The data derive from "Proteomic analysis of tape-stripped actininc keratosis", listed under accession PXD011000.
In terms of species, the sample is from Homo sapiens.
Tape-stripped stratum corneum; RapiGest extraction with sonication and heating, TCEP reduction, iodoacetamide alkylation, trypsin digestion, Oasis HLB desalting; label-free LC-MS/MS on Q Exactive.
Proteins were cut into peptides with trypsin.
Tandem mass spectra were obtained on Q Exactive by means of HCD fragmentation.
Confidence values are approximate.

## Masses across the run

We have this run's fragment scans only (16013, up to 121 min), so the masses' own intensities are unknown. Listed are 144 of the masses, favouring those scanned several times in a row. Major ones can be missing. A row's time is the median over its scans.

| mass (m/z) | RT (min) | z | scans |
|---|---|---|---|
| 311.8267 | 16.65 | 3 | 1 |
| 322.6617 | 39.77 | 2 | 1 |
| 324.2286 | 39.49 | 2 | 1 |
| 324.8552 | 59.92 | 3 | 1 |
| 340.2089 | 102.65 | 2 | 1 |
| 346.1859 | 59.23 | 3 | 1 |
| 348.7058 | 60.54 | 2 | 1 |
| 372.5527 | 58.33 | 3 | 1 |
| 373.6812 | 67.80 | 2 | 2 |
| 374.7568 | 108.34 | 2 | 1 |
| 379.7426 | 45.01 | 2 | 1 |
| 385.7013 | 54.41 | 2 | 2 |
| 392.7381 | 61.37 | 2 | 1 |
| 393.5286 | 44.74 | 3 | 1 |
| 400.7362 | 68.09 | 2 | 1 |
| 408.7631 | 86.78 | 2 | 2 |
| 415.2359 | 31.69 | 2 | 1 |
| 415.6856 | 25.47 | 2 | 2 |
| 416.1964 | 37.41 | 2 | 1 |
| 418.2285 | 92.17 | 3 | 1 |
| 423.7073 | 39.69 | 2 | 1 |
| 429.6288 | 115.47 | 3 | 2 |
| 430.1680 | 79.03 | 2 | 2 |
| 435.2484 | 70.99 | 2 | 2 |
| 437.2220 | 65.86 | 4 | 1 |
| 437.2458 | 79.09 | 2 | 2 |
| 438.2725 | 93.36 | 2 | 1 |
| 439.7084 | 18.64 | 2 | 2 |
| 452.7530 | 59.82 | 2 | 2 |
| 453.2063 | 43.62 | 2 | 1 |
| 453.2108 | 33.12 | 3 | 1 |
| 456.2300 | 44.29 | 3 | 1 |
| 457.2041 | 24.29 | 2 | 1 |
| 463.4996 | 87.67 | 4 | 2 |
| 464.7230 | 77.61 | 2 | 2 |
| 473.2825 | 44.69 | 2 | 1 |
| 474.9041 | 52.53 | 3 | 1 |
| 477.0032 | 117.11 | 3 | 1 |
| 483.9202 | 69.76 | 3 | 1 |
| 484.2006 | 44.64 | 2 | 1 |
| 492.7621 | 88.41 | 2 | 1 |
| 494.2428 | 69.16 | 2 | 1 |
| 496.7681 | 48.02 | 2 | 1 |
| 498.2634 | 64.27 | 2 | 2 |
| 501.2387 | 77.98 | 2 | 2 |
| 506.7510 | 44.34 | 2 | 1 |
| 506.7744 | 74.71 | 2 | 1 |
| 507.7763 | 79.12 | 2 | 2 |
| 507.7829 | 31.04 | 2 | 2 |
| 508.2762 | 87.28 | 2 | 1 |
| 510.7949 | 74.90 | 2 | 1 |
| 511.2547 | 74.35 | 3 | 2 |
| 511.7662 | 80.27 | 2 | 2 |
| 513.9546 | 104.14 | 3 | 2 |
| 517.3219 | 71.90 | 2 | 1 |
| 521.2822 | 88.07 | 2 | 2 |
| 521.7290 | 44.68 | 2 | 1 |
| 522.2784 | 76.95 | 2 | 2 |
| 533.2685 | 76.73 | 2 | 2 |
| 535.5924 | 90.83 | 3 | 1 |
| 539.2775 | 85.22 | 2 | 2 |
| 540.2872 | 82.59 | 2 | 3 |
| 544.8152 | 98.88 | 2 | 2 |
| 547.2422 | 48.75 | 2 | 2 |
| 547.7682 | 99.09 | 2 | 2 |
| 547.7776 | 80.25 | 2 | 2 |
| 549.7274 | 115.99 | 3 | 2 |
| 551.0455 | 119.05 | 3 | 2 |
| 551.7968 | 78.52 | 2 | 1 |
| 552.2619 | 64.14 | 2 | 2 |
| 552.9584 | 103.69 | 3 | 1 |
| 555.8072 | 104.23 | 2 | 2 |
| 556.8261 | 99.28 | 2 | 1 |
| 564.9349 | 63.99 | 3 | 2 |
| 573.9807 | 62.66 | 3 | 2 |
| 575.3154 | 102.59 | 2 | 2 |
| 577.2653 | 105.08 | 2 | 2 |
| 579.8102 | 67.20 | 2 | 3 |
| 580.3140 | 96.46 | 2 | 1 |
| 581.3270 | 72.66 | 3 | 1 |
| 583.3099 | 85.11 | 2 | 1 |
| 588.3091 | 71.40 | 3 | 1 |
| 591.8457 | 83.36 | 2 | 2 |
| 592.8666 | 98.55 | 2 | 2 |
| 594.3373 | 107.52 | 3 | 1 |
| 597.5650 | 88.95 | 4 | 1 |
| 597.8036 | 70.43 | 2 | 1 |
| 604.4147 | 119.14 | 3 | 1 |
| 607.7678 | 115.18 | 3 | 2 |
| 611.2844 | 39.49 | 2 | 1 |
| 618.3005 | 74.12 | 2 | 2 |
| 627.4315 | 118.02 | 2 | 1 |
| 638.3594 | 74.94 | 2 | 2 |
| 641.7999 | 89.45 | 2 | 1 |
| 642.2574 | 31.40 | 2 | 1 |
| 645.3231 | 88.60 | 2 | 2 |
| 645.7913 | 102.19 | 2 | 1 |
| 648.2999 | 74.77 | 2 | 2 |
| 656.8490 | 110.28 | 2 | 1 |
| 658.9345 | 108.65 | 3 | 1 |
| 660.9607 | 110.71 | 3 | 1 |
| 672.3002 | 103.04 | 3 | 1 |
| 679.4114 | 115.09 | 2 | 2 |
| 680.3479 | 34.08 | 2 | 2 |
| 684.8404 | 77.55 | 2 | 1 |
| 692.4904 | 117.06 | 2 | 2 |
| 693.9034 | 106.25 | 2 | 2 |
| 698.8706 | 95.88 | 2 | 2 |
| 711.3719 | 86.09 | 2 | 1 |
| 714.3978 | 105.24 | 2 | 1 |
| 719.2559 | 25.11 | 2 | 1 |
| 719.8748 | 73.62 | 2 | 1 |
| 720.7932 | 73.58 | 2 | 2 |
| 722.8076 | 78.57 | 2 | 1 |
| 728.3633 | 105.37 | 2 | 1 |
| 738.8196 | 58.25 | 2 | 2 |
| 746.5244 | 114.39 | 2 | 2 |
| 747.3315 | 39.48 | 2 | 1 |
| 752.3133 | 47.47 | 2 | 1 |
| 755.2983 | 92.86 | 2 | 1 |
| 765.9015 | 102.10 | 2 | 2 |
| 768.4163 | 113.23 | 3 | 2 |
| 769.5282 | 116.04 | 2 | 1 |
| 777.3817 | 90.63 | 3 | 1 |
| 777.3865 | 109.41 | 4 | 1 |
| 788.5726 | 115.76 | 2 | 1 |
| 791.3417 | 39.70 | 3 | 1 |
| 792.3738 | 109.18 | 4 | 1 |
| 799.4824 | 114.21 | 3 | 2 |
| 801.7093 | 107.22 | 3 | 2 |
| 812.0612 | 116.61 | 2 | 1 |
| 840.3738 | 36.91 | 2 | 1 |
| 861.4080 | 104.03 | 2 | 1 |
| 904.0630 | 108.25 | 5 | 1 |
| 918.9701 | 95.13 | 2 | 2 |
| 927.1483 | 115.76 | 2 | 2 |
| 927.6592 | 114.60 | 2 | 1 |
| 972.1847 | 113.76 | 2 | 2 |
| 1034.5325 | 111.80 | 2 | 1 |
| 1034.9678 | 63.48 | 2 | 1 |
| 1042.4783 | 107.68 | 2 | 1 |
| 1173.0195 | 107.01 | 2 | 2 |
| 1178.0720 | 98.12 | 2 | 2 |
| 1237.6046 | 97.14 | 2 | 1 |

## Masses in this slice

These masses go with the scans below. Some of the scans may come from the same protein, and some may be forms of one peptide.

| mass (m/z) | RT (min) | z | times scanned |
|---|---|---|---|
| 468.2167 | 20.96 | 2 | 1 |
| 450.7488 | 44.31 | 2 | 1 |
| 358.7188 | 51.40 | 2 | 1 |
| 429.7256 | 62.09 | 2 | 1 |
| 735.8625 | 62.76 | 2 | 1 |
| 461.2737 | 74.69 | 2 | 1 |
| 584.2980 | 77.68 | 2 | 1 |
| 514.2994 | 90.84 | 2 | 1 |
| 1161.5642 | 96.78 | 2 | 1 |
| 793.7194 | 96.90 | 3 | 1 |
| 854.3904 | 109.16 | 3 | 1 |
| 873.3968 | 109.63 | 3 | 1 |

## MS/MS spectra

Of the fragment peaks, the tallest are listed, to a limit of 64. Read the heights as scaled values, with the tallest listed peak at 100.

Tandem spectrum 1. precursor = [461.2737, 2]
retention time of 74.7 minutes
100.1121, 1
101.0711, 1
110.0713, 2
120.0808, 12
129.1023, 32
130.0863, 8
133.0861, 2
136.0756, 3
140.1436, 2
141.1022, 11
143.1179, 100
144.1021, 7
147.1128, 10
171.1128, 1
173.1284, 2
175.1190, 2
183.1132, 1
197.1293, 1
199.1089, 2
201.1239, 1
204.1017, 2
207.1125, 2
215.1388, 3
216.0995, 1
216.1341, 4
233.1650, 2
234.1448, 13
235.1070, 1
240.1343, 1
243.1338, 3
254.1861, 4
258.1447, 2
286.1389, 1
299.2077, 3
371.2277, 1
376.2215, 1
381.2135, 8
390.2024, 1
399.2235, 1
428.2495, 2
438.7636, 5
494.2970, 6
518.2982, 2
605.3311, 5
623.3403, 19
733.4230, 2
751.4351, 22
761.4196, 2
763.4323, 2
Marked peaks:
- 120.0808: immonium F
- 129.1023: y1-H2O
- 130.0863: y1-NH3
- 143.1179: a1
- 147.1128: y1
- 171.1128: b1
- 207.1125: FS-CO internal
- 215.1388: EL-CO internal
- 216.1341: y2-H2O
- 234.1448: y2
- 235.1070: FS internal
- 240.1343: KE-H2O internal
- 243.1338: EL internal
- 258.1447: KE internal
- 299.2077: b2
- 371.2277: KEL internal
- 376.2215: y6++
- 381.2135: y3
- 390.2024: ELF internal
- 428.2495: b3
- 494.2970: y4
- 518.2982: KELF internal
- 605.3311: y5-H2O
- 623.3403: y5
- 733.4230: y6-H2O
- 751.4351: y6
Potential peptides: {"(+57.02)-IKELFSK": 0.90}
From: Serpin B12 (SERPINB12, Q96P63)

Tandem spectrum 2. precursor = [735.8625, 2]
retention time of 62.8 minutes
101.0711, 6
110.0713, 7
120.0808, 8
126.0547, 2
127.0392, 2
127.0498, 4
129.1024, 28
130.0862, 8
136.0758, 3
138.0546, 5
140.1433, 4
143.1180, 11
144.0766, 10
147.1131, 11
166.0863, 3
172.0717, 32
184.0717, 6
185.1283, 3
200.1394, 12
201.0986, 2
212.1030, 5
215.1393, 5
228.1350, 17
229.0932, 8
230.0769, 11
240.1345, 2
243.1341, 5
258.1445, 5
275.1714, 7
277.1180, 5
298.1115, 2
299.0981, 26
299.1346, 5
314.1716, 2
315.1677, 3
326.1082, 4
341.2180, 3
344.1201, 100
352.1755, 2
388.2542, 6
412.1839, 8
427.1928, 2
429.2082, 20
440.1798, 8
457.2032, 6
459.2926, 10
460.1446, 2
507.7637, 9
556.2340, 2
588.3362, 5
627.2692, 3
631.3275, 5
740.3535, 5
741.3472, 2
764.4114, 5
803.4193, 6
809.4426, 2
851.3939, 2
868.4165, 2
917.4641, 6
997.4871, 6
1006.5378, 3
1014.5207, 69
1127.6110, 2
Marked peaks:
- 101.0711: immonium Q
- 129.1024: y1-H2O
- 130.0862: y1-NH3
- 144.0766: a2
- 147.1131: y1
- 172.0717: b2
- 185.1283: AL internal
- 201.0986: a3
- 212.1030: PN internal
- 229.0932: b3
- 230.0769: GGD internal
- 258.1445: y2-NH3
- 275.1714: y2
- 299.1346: PNS internal
- 314.1716: EAL internal
- 326.1082: b4-H2O
- 344.1201: b4
- 388.2542: y3
- 427.1928: PNSQ internal
- 429.2082: a5
- 457.2032: b5
- 459.2926: y4
- 507.7637: y9++
- 556.2340: PNSQE internal
- 588.3362: y5
- 627.2692: PNSQEA internal
- 803.4193: y7
- 917.4641: y8
- 997.4871: y9-NH3
- 1014.5207: y9
- 1127.6110: y10
Potential peptides: {"(+57.02)-GGGDLPNSQEALQK": 0.65, "anything else": 0.35}
From: Putative hydrolase DDAH2 (DDAH2, O95865), if the peptide is right

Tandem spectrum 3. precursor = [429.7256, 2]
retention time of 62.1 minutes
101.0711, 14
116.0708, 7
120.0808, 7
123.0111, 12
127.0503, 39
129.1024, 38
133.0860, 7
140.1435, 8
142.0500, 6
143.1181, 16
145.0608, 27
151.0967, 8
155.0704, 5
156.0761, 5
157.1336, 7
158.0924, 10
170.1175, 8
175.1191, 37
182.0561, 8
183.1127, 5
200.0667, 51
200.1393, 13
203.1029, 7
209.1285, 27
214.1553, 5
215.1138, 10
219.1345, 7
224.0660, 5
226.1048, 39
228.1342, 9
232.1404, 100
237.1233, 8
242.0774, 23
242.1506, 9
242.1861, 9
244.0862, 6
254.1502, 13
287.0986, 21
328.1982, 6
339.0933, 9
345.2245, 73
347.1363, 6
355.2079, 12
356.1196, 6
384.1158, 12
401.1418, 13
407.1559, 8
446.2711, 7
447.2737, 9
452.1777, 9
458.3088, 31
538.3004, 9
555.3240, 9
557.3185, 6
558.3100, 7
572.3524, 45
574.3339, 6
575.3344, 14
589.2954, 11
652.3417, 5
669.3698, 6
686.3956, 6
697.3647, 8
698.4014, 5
Marked peaks:
- 145.0608: a1
- 158.0924: y1-NH3
- 175.1191: y1
- 200.1393: NL-CO internal
- 215.1138: y2-NH3
- 228.1342: NL internal
- 232.1404: y2
- 287.0986: b2
- 328.1982: y3-NH3
- 345.2245: y3
- 384.1158: b3-NH3
- 401.1418: b3
- 458.3088: y4
- 555.3240: y5-NH3
- 572.3524: y5
- 669.3698: y6-NH3
- 686.3956: y6
Potential peptides: {"(+57.02)-DNNLLGR": 0.85, "anything else": 0.15}
From: Heat shock 70 kDa protein 1A (HSPA1A, P0DMV8) (or a close relative)

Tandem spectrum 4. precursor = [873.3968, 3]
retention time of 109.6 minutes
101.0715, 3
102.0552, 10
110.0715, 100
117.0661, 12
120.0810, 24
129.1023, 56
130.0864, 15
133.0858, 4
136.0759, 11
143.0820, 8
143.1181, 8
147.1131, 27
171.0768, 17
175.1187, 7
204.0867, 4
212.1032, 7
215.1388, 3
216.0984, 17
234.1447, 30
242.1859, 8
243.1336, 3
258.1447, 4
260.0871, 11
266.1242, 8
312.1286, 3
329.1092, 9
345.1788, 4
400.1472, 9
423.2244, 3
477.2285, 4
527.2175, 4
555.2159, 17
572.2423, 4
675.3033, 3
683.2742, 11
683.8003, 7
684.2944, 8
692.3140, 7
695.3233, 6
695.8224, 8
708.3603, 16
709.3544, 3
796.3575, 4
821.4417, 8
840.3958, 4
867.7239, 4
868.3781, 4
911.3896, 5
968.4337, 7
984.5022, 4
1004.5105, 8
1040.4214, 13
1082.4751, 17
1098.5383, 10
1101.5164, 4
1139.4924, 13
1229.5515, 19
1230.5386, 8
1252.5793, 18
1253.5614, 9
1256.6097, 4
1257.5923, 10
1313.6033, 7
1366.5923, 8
Marked peaks:
- 101.0715: immonium Q
- 102.0552: immonium E
- 110.0715: immonium H
- 117.0661: a1
- 120.0810: immonium F
- 129.1023: y1-H2O
- 130.0864: y1-NH3
- 147.1131: y1
- 216.0984: SQ internal
- 234.1447: y2
- 260.0871: b2
- 266.1242: HQ internal
- 329.1092: b3-H2O
- 345.1788: y3-H2O
- 400.1472: b4-H2O
- 477.2285: y4
- 527.2175: a5
- 555.2159: b5
- 675.3033: y6-NH3
- 683.2742: b6
- 683.8003: y11++
- 692.3140: y6
- 695.3233: b12++
- 695.8224: b12++ M+1
- 796.3575: b7
- 867.7239: p-NH3+++
- 911.3896: b8
- 968.4337: y8
- 1040.4214: b9
- 1082.4751: y9
- 1139.4924: b10
- 1229.5515: y10
- 1252.5793: b11
- 1366.5923: y11
Potential peptides: {"(+57.02)-SDSAHQIDEVLHFNEFSQNESK": 0.70, "anything else": 0.30}
From: Serpin B12 (SERPINB12, Q96P63), if the peptide is right

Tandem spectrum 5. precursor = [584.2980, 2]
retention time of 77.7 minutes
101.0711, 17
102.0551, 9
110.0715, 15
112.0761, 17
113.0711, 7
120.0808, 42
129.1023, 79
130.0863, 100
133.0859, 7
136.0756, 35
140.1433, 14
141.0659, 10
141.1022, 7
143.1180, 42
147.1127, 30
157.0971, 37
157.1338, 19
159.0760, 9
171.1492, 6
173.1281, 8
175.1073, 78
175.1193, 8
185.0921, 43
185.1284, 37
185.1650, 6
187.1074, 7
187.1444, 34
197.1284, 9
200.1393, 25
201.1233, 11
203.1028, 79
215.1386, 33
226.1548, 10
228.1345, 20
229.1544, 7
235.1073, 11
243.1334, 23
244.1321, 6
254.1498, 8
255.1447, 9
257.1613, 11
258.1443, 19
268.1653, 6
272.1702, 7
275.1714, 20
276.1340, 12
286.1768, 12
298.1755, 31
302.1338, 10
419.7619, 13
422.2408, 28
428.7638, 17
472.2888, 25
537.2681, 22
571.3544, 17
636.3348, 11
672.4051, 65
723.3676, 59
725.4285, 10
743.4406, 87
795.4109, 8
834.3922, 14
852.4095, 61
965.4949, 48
Marked peaks:
- 101.0711: immonium Q
- 102.0551: immonium E
- 120.0808: immonium F
- 129.1023: y1-H2O
- 130.0863: y1-NH3
- 147.1127: y1
- 175.1073: a2
- 185.0921: b2-H2O
- 187.1074: SV internal
- 187.1444: TI-CO internal
- 197.1284: TI-H2O internal
- 203.1028: b2
- 215.1386: TI internal
- 243.1334: IE internal
- 257.1613: y2-H2O
- 258.1443: y2-NH3
- 275.1714: y2
- 276.1340: FQ internal
- 298.1755: b3-H2O
- 302.1338: SVD internal
- 422.2408: y3
- 537.2681: y4
- 636.3348: y5
- 723.3676: y6
- 834.3922: y7-H2O
- 852.4095: y7
- 965.4949: y8
Potential peptides: {"TTIESVDFQK": 0.99}
From: Serpin B12 (SERPINB12, Q96P63)

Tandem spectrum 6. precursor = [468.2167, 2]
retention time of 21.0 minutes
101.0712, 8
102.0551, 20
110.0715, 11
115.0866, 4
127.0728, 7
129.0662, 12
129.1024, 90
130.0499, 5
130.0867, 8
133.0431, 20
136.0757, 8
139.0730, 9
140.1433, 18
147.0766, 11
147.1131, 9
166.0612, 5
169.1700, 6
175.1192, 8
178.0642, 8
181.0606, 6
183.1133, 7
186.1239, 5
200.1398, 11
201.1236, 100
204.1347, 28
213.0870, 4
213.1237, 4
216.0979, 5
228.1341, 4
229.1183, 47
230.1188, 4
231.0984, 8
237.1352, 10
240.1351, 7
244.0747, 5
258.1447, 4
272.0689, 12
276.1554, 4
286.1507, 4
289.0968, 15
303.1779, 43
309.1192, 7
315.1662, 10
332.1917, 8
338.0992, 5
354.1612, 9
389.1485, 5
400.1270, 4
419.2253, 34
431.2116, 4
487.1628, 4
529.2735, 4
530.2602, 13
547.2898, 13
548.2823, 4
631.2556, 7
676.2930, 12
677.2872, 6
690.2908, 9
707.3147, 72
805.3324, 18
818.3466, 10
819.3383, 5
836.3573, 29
Marked peaks:
- 101.0712: immonium Q
- 102.0551: immonium E
- 129.1024: y1-H2O
- 130.0867: y1-NH3
- 133.0431: immonium C(cam)
- 147.1131: y1
- 186.1239: y2-H2O
- 201.1236: a2
- 204.1347: y2
- 216.0979: QS internal
- 229.1183: b2
- 289.0968: C(+57.02)Q internal
- 315.1662: y3-NH3
- 332.1917: y3
- 354.1612: y6++
- 389.1485: b3
- 419.2253: y4
- 529.2735: y5-H2O
- 530.2602: y5-NH3
- 547.2898: y5
- 690.2908: y6-NH3
- 707.3147: y6
- 818.3466: y7-H2O
- 819.3383: y7-NH3
- 836.3573: y7
Potential peptides: {"VEC(+57.02)QSQGK": 0.99}
From: Serpin B12 (SERPINB12, Q96P63)

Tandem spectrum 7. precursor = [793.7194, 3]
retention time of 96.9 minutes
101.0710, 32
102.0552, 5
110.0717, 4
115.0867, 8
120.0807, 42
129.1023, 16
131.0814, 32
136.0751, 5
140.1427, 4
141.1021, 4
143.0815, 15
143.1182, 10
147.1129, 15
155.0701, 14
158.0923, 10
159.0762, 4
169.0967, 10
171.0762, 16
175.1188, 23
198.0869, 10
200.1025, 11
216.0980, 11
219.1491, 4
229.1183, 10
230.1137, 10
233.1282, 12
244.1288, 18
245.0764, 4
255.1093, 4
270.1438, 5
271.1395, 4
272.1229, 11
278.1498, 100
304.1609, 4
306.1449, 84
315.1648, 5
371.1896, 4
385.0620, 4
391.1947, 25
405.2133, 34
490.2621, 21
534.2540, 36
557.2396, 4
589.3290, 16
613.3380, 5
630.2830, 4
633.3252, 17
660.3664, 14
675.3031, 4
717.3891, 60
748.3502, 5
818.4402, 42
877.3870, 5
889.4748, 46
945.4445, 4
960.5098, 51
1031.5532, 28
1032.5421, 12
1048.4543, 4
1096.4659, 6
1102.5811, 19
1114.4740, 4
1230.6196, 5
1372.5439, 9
Marked peaks:
- 101.0710: immonium Q
- 102.0552: immonium E
- 115.0867: AA-CO internal
- 120.0807: immonium F
- 131.0814: a1
- 143.0815: AA internal
- 158.0923: y1-NH3
- 159.0762: b1
- 175.1188: y1
- 200.1025: QA internal
- 229.1183: VE internal
- 230.1137: TQ internal
- 244.1288: AAT internal
- 245.0764: DE internal
- 271.1395: QAA internal
- 278.1498: a2
- 304.1609: y2
- 306.1449: b2
- 315.1648: AAAT internal
- 391.1947: y3
- 405.2133: b3
- 490.2621: y4
- 534.2540: b4
- 589.3290: y5
- 633.3252: b5
- 660.3664: y6
- 717.3891: y7
- 748.3502: b6
- 818.4402: y8
- 877.3870: b7
- 889.4748: y9
- 960.5098: y10
- 1031.5532: y11
- 1048.4543: b9
- 1102.5811: y12
Potential peptides: {"(+57.02)-TFVEVDENGTQAAAATGAVVSER": 0.85, "anything else": 0.15}
From: Serpin B12 (SERPINB12, Q96P63)

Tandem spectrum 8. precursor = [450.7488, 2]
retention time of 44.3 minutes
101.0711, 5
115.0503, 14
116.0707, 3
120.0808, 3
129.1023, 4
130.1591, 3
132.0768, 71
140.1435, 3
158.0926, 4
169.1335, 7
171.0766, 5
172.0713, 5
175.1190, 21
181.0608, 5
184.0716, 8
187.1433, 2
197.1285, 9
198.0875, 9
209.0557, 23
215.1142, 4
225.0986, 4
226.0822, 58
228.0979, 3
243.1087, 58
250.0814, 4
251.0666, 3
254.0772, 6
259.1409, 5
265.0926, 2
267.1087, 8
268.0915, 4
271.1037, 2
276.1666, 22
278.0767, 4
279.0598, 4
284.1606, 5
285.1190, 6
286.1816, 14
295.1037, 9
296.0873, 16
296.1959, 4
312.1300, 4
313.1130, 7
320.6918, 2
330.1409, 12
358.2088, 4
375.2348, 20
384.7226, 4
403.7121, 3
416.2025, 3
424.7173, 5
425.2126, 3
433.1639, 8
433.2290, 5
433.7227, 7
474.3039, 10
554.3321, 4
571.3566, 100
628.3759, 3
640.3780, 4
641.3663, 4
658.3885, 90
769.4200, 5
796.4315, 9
Marked peaks:
- 101.0711: immonium Q
- 158.0926: y1-NH3
- 169.1335: PV-CO internal
- 175.1190: y1
- 197.1285: PV internal
- 215.1142: a2
- 225.0986: b2-H2O
- 226.0822: b2-NH3
- 243.1087: b2
- 259.1409: y2-NH3
- 276.1666: y2
- 284.1606: SPV internal
- 286.1816: y5++
- 296.1959: PVV internal
- 312.1300: b3-H2O
- 313.1130: b3-NH3
- 320.6918: y6-H2O++
- 330.1409: b3
- 358.2088: y3-NH3
- 375.2348: y3
- 384.7226: y7-H2O++
- 474.3039: y4
- 554.3321: y5-NH3
- 571.3566: y5
- 640.3780: y6-H2O
- 641.3663: y6-NH3
- 658.3885: y6
- 769.4200: y7-NH3
Potential peptides: {"NQSPVVTR": 0.99}
From: Secreted Ly-6/uPAR-related protein 1 (SLURP1, P55000)

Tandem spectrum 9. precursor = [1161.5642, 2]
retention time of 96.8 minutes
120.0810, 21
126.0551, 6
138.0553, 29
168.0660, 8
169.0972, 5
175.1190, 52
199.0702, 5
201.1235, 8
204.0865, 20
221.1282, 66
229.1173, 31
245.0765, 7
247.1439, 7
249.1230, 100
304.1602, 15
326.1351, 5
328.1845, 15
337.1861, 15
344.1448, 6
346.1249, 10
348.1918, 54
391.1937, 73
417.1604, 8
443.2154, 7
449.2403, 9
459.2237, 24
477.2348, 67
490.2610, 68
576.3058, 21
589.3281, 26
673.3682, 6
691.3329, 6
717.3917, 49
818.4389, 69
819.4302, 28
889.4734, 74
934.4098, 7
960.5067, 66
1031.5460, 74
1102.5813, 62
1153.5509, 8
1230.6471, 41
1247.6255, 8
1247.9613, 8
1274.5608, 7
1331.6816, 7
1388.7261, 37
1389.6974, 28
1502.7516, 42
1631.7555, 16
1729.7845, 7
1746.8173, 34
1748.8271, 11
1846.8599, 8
Compared with scan 7, this peptide measures about 57.02 Da lighter. Recurring here: scan 7's y4, y5, y7, y8, y9, y10, y11 and y12. Shifted by that mass: scan 7's b2 to 249.1230, b3 to 348.1918, b4 to 477.2348, b5 to 576.3058, b6 to 691.3329.
Marked peaks:
- 120.0810: immonium F
- 175.1190: y1
- 201.1235: VE-CO internal
- 221.1282: a2
- 229.1173: VE internal
- 245.0765: DE internal
- 247.1439: FV internal
- 249.1230: b2
- 304.1602: y2
- 326.1351: EVD-H2O internal
- 328.1845: VEV internal
- 344.1448: EVD internal
- 348.1918: b3
- 391.1937: y3
- 443.2154: VEVD internal
- 449.2403: a4
- 459.2237: b4-H2O
- 477.2348: b4
- 490.2610: y4
- 576.3058: b5
- 589.3281: y5
- 691.3329: b6
- 717.3917: y7
- 818.4389: y8
- 889.4734: y9
- 934.4098: b8
- 960.5067: y10
- 1031.5460: y11
- 1102.5813: y12
- 1230.6471: y13
- 1274.5608: b12-NH3
- 1331.6816: y14
- 1388.7261: y15
- 1502.7516: y16
- 1729.7845: y18-NH3
- 1746.8173: y18
Potential peptides: {"TFVEVDENGTQAAAATGAVVSER": 0.99}
From: Serpin B12 (SERPINB12, Q96P63)

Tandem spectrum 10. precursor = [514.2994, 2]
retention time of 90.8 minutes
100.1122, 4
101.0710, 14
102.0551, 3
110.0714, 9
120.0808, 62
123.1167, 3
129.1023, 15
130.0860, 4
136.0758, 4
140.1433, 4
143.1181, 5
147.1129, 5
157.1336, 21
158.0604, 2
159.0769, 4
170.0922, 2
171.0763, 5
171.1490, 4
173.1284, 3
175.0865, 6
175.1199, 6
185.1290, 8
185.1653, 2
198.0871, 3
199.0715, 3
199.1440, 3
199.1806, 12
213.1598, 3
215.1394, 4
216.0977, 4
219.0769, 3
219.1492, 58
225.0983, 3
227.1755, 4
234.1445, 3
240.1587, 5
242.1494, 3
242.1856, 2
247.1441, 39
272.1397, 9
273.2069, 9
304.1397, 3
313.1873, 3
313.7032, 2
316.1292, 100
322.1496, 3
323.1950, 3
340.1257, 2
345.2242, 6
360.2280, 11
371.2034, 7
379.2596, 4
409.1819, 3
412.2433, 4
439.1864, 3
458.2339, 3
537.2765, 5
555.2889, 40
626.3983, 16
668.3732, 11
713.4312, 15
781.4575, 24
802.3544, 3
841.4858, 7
Marked peaks:
- 110.0714: immonium H
- 120.0808: immonium F
- 129.1023: y1-H2O
- 130.0860: y1-NH3
- 147.1129: y1
- 185.1653: VL-CO internal
- 199.1806: LL-CO internal
- 213.1598: VL internal
- 219.1492: a2
- 225.0983: SH internal
- 227.1755: LL internal
- 234.1445: y2
- 247.1441: b2
- 304.1397: PSH-H2O internal
- 322.1496: PSH internal
- 360.2280: b3
- 371.2034: y3
- 409.1819: PSHS internal
- 458.2339: y4
- 537.2765: y5-H2O
- 555.2889: y5
- 668.3732: y6
- 781.4575: y7
Potential peptides: {"FVLLPSHSK": 0.99}
From: Serpin B12 (SERPINB12, Q96P63)

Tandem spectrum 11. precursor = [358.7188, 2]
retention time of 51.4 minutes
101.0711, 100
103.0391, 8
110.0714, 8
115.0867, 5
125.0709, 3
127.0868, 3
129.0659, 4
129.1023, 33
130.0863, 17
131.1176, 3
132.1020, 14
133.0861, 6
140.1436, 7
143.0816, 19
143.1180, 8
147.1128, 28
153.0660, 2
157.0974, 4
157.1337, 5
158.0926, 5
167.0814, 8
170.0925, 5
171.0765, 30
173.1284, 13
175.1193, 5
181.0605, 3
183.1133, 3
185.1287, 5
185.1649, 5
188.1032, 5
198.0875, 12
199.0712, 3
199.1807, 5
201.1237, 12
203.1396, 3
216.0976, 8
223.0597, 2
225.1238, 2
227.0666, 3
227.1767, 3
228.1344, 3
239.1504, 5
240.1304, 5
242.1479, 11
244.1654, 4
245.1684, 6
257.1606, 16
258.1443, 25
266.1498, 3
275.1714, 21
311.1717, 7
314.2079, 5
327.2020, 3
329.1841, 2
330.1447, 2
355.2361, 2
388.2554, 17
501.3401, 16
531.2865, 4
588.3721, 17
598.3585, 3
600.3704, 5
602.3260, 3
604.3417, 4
Marked peaks:
- 101.0711: a1
- 129.0659: b1
- 129.1023: y1-H2O
- 130.0863: y1-NH3
- 147.1128: y1
- 157.1337: LA-CO internal
- 173.1284: SL-CO internal
- 183.1133: SL-H2O internal
- 185.1287: LA internal
- 188.1032: a2
- 198.0875: b2-H2O
- 199.1807: LL-CO internal
- 201.1237: SL internal
- 216.0976: b2
- 227.1767: LL internal
- 242.1479: LAG internal
- 257.1606: y3-H2O
- 258.1443: y3-NH3
- 275.1714: y3
- 311.1717: b3-H2O
- 314.2079: SLL internal
- 329.1841: b3
- 355.2361: LLAG internal
- 388.2554: y4
- 501.3401: y5
- 588.3721: y6
Potential peptides: {"(+57.02)-ASLLAGK": 0.60, "QLSLGAK": 0.30, "anything else": 0.10}
Different peptides fit this precursor.
From: Acyl-coenzyme A thioesterase 1 (ACOT1, Q86TX2) (or a close relative), if the peptide is right

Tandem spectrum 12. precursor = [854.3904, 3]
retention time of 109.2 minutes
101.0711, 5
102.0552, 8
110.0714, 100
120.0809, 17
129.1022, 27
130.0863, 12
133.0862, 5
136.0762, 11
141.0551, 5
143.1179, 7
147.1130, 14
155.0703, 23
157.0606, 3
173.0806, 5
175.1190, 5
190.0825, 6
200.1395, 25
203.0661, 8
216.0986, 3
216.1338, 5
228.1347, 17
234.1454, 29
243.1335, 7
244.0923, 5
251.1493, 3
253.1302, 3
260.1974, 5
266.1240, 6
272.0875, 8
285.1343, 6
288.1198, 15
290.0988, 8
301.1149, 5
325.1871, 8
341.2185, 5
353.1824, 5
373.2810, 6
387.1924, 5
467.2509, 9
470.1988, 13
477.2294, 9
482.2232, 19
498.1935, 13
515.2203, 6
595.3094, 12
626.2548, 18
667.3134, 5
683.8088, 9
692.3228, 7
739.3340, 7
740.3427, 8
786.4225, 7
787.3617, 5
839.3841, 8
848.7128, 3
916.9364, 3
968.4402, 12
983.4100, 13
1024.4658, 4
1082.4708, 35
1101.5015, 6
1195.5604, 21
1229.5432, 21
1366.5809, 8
Marked peaks:
- 101.0711: immonium Q
- 102.0552: immonium E
- 110.0714: immonium H
- 120.0809: immonium F
- 129.1022: y1-H2O
- 130.0863: y1-NH3
- 147.1130: y1
- 203.0661: b2
- 216.0986: SQ internal
- 216.1338: y2-H2O
- 234.1454: y2
- 244.0923: NE internal
- 251.1493: LH internal
- 266.1240: HQ internal
- 272.0875: b3-H2O
- 285.1343: HF internal
- 290.0988: b3
- 470.1988: a5
- 477.2294: y4
- 498.1935: b5
- 626.2548: b6
- 683.8088: y11++
- 692.3228: y6
- 739.3340: b7
- 740.3427: b13++
- 839.3841: y7
- 848.7128: p-NH3+++
- 968.4402: y8
- 983.4100: b9
- 1082.4708: b10
- 1195.5604: b11
- 1229.5432: y10
- 1366.5809: y11
Potential peptides: {"SDSAHQIDEVLHFNEFSQNESK": 0.99}
From: Serpin B12 (SERPINB12, Q96P63)

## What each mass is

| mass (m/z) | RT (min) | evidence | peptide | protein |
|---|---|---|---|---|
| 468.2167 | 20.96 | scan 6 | VEC(+57.02)QSQGK | SERPINB12 |
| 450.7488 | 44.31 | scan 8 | NQSPVVTR | SLURP1 |
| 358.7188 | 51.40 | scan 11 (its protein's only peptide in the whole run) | (+57.02)-ASLLAGK (uncertain) | ACOT1 (or a close relative), if the peptide is right (rests on one peptide) |
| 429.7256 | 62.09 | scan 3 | (+57.02)-DNNLLGR | HSPA1A (or a close relative) |
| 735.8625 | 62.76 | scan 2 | (+57.02)-GGGDLPNSQEALQK (uncertain) | DDAH2, if the peptide is right |
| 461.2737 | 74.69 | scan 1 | (+57.02)-IKELFSK | SERPINB12 |
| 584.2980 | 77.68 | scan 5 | TTIESVDFQK | SERPINB12 |
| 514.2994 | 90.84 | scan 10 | FVLLPSHSK | SERPINB12 |
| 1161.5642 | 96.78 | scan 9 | TFVEVDENGTQAAAATGAVVSER | SERPINB12 |
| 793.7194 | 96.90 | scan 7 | (+57.02)-TFVEVDENGTQAAAATGAVVSER | SERPINB12 |
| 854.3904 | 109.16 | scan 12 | SDSAHQIDEVLHFNEFSQNESK | SERPINB12 |
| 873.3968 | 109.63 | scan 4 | (+57.02)-SDSAHQIDEVLHFNEFSQNESK (uncertain) | SERPINB12, if the peptide is right |

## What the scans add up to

- Scans 1, 5, 6, 7, 9, 10 and 12: 6 peptides of Serpin B12 (SERPINB12, Q96P63). These scans cover residues 48-69, 140-149, 162-176, 255-263 and 348-370 of its 405 residues. Scan 4 may belong here too.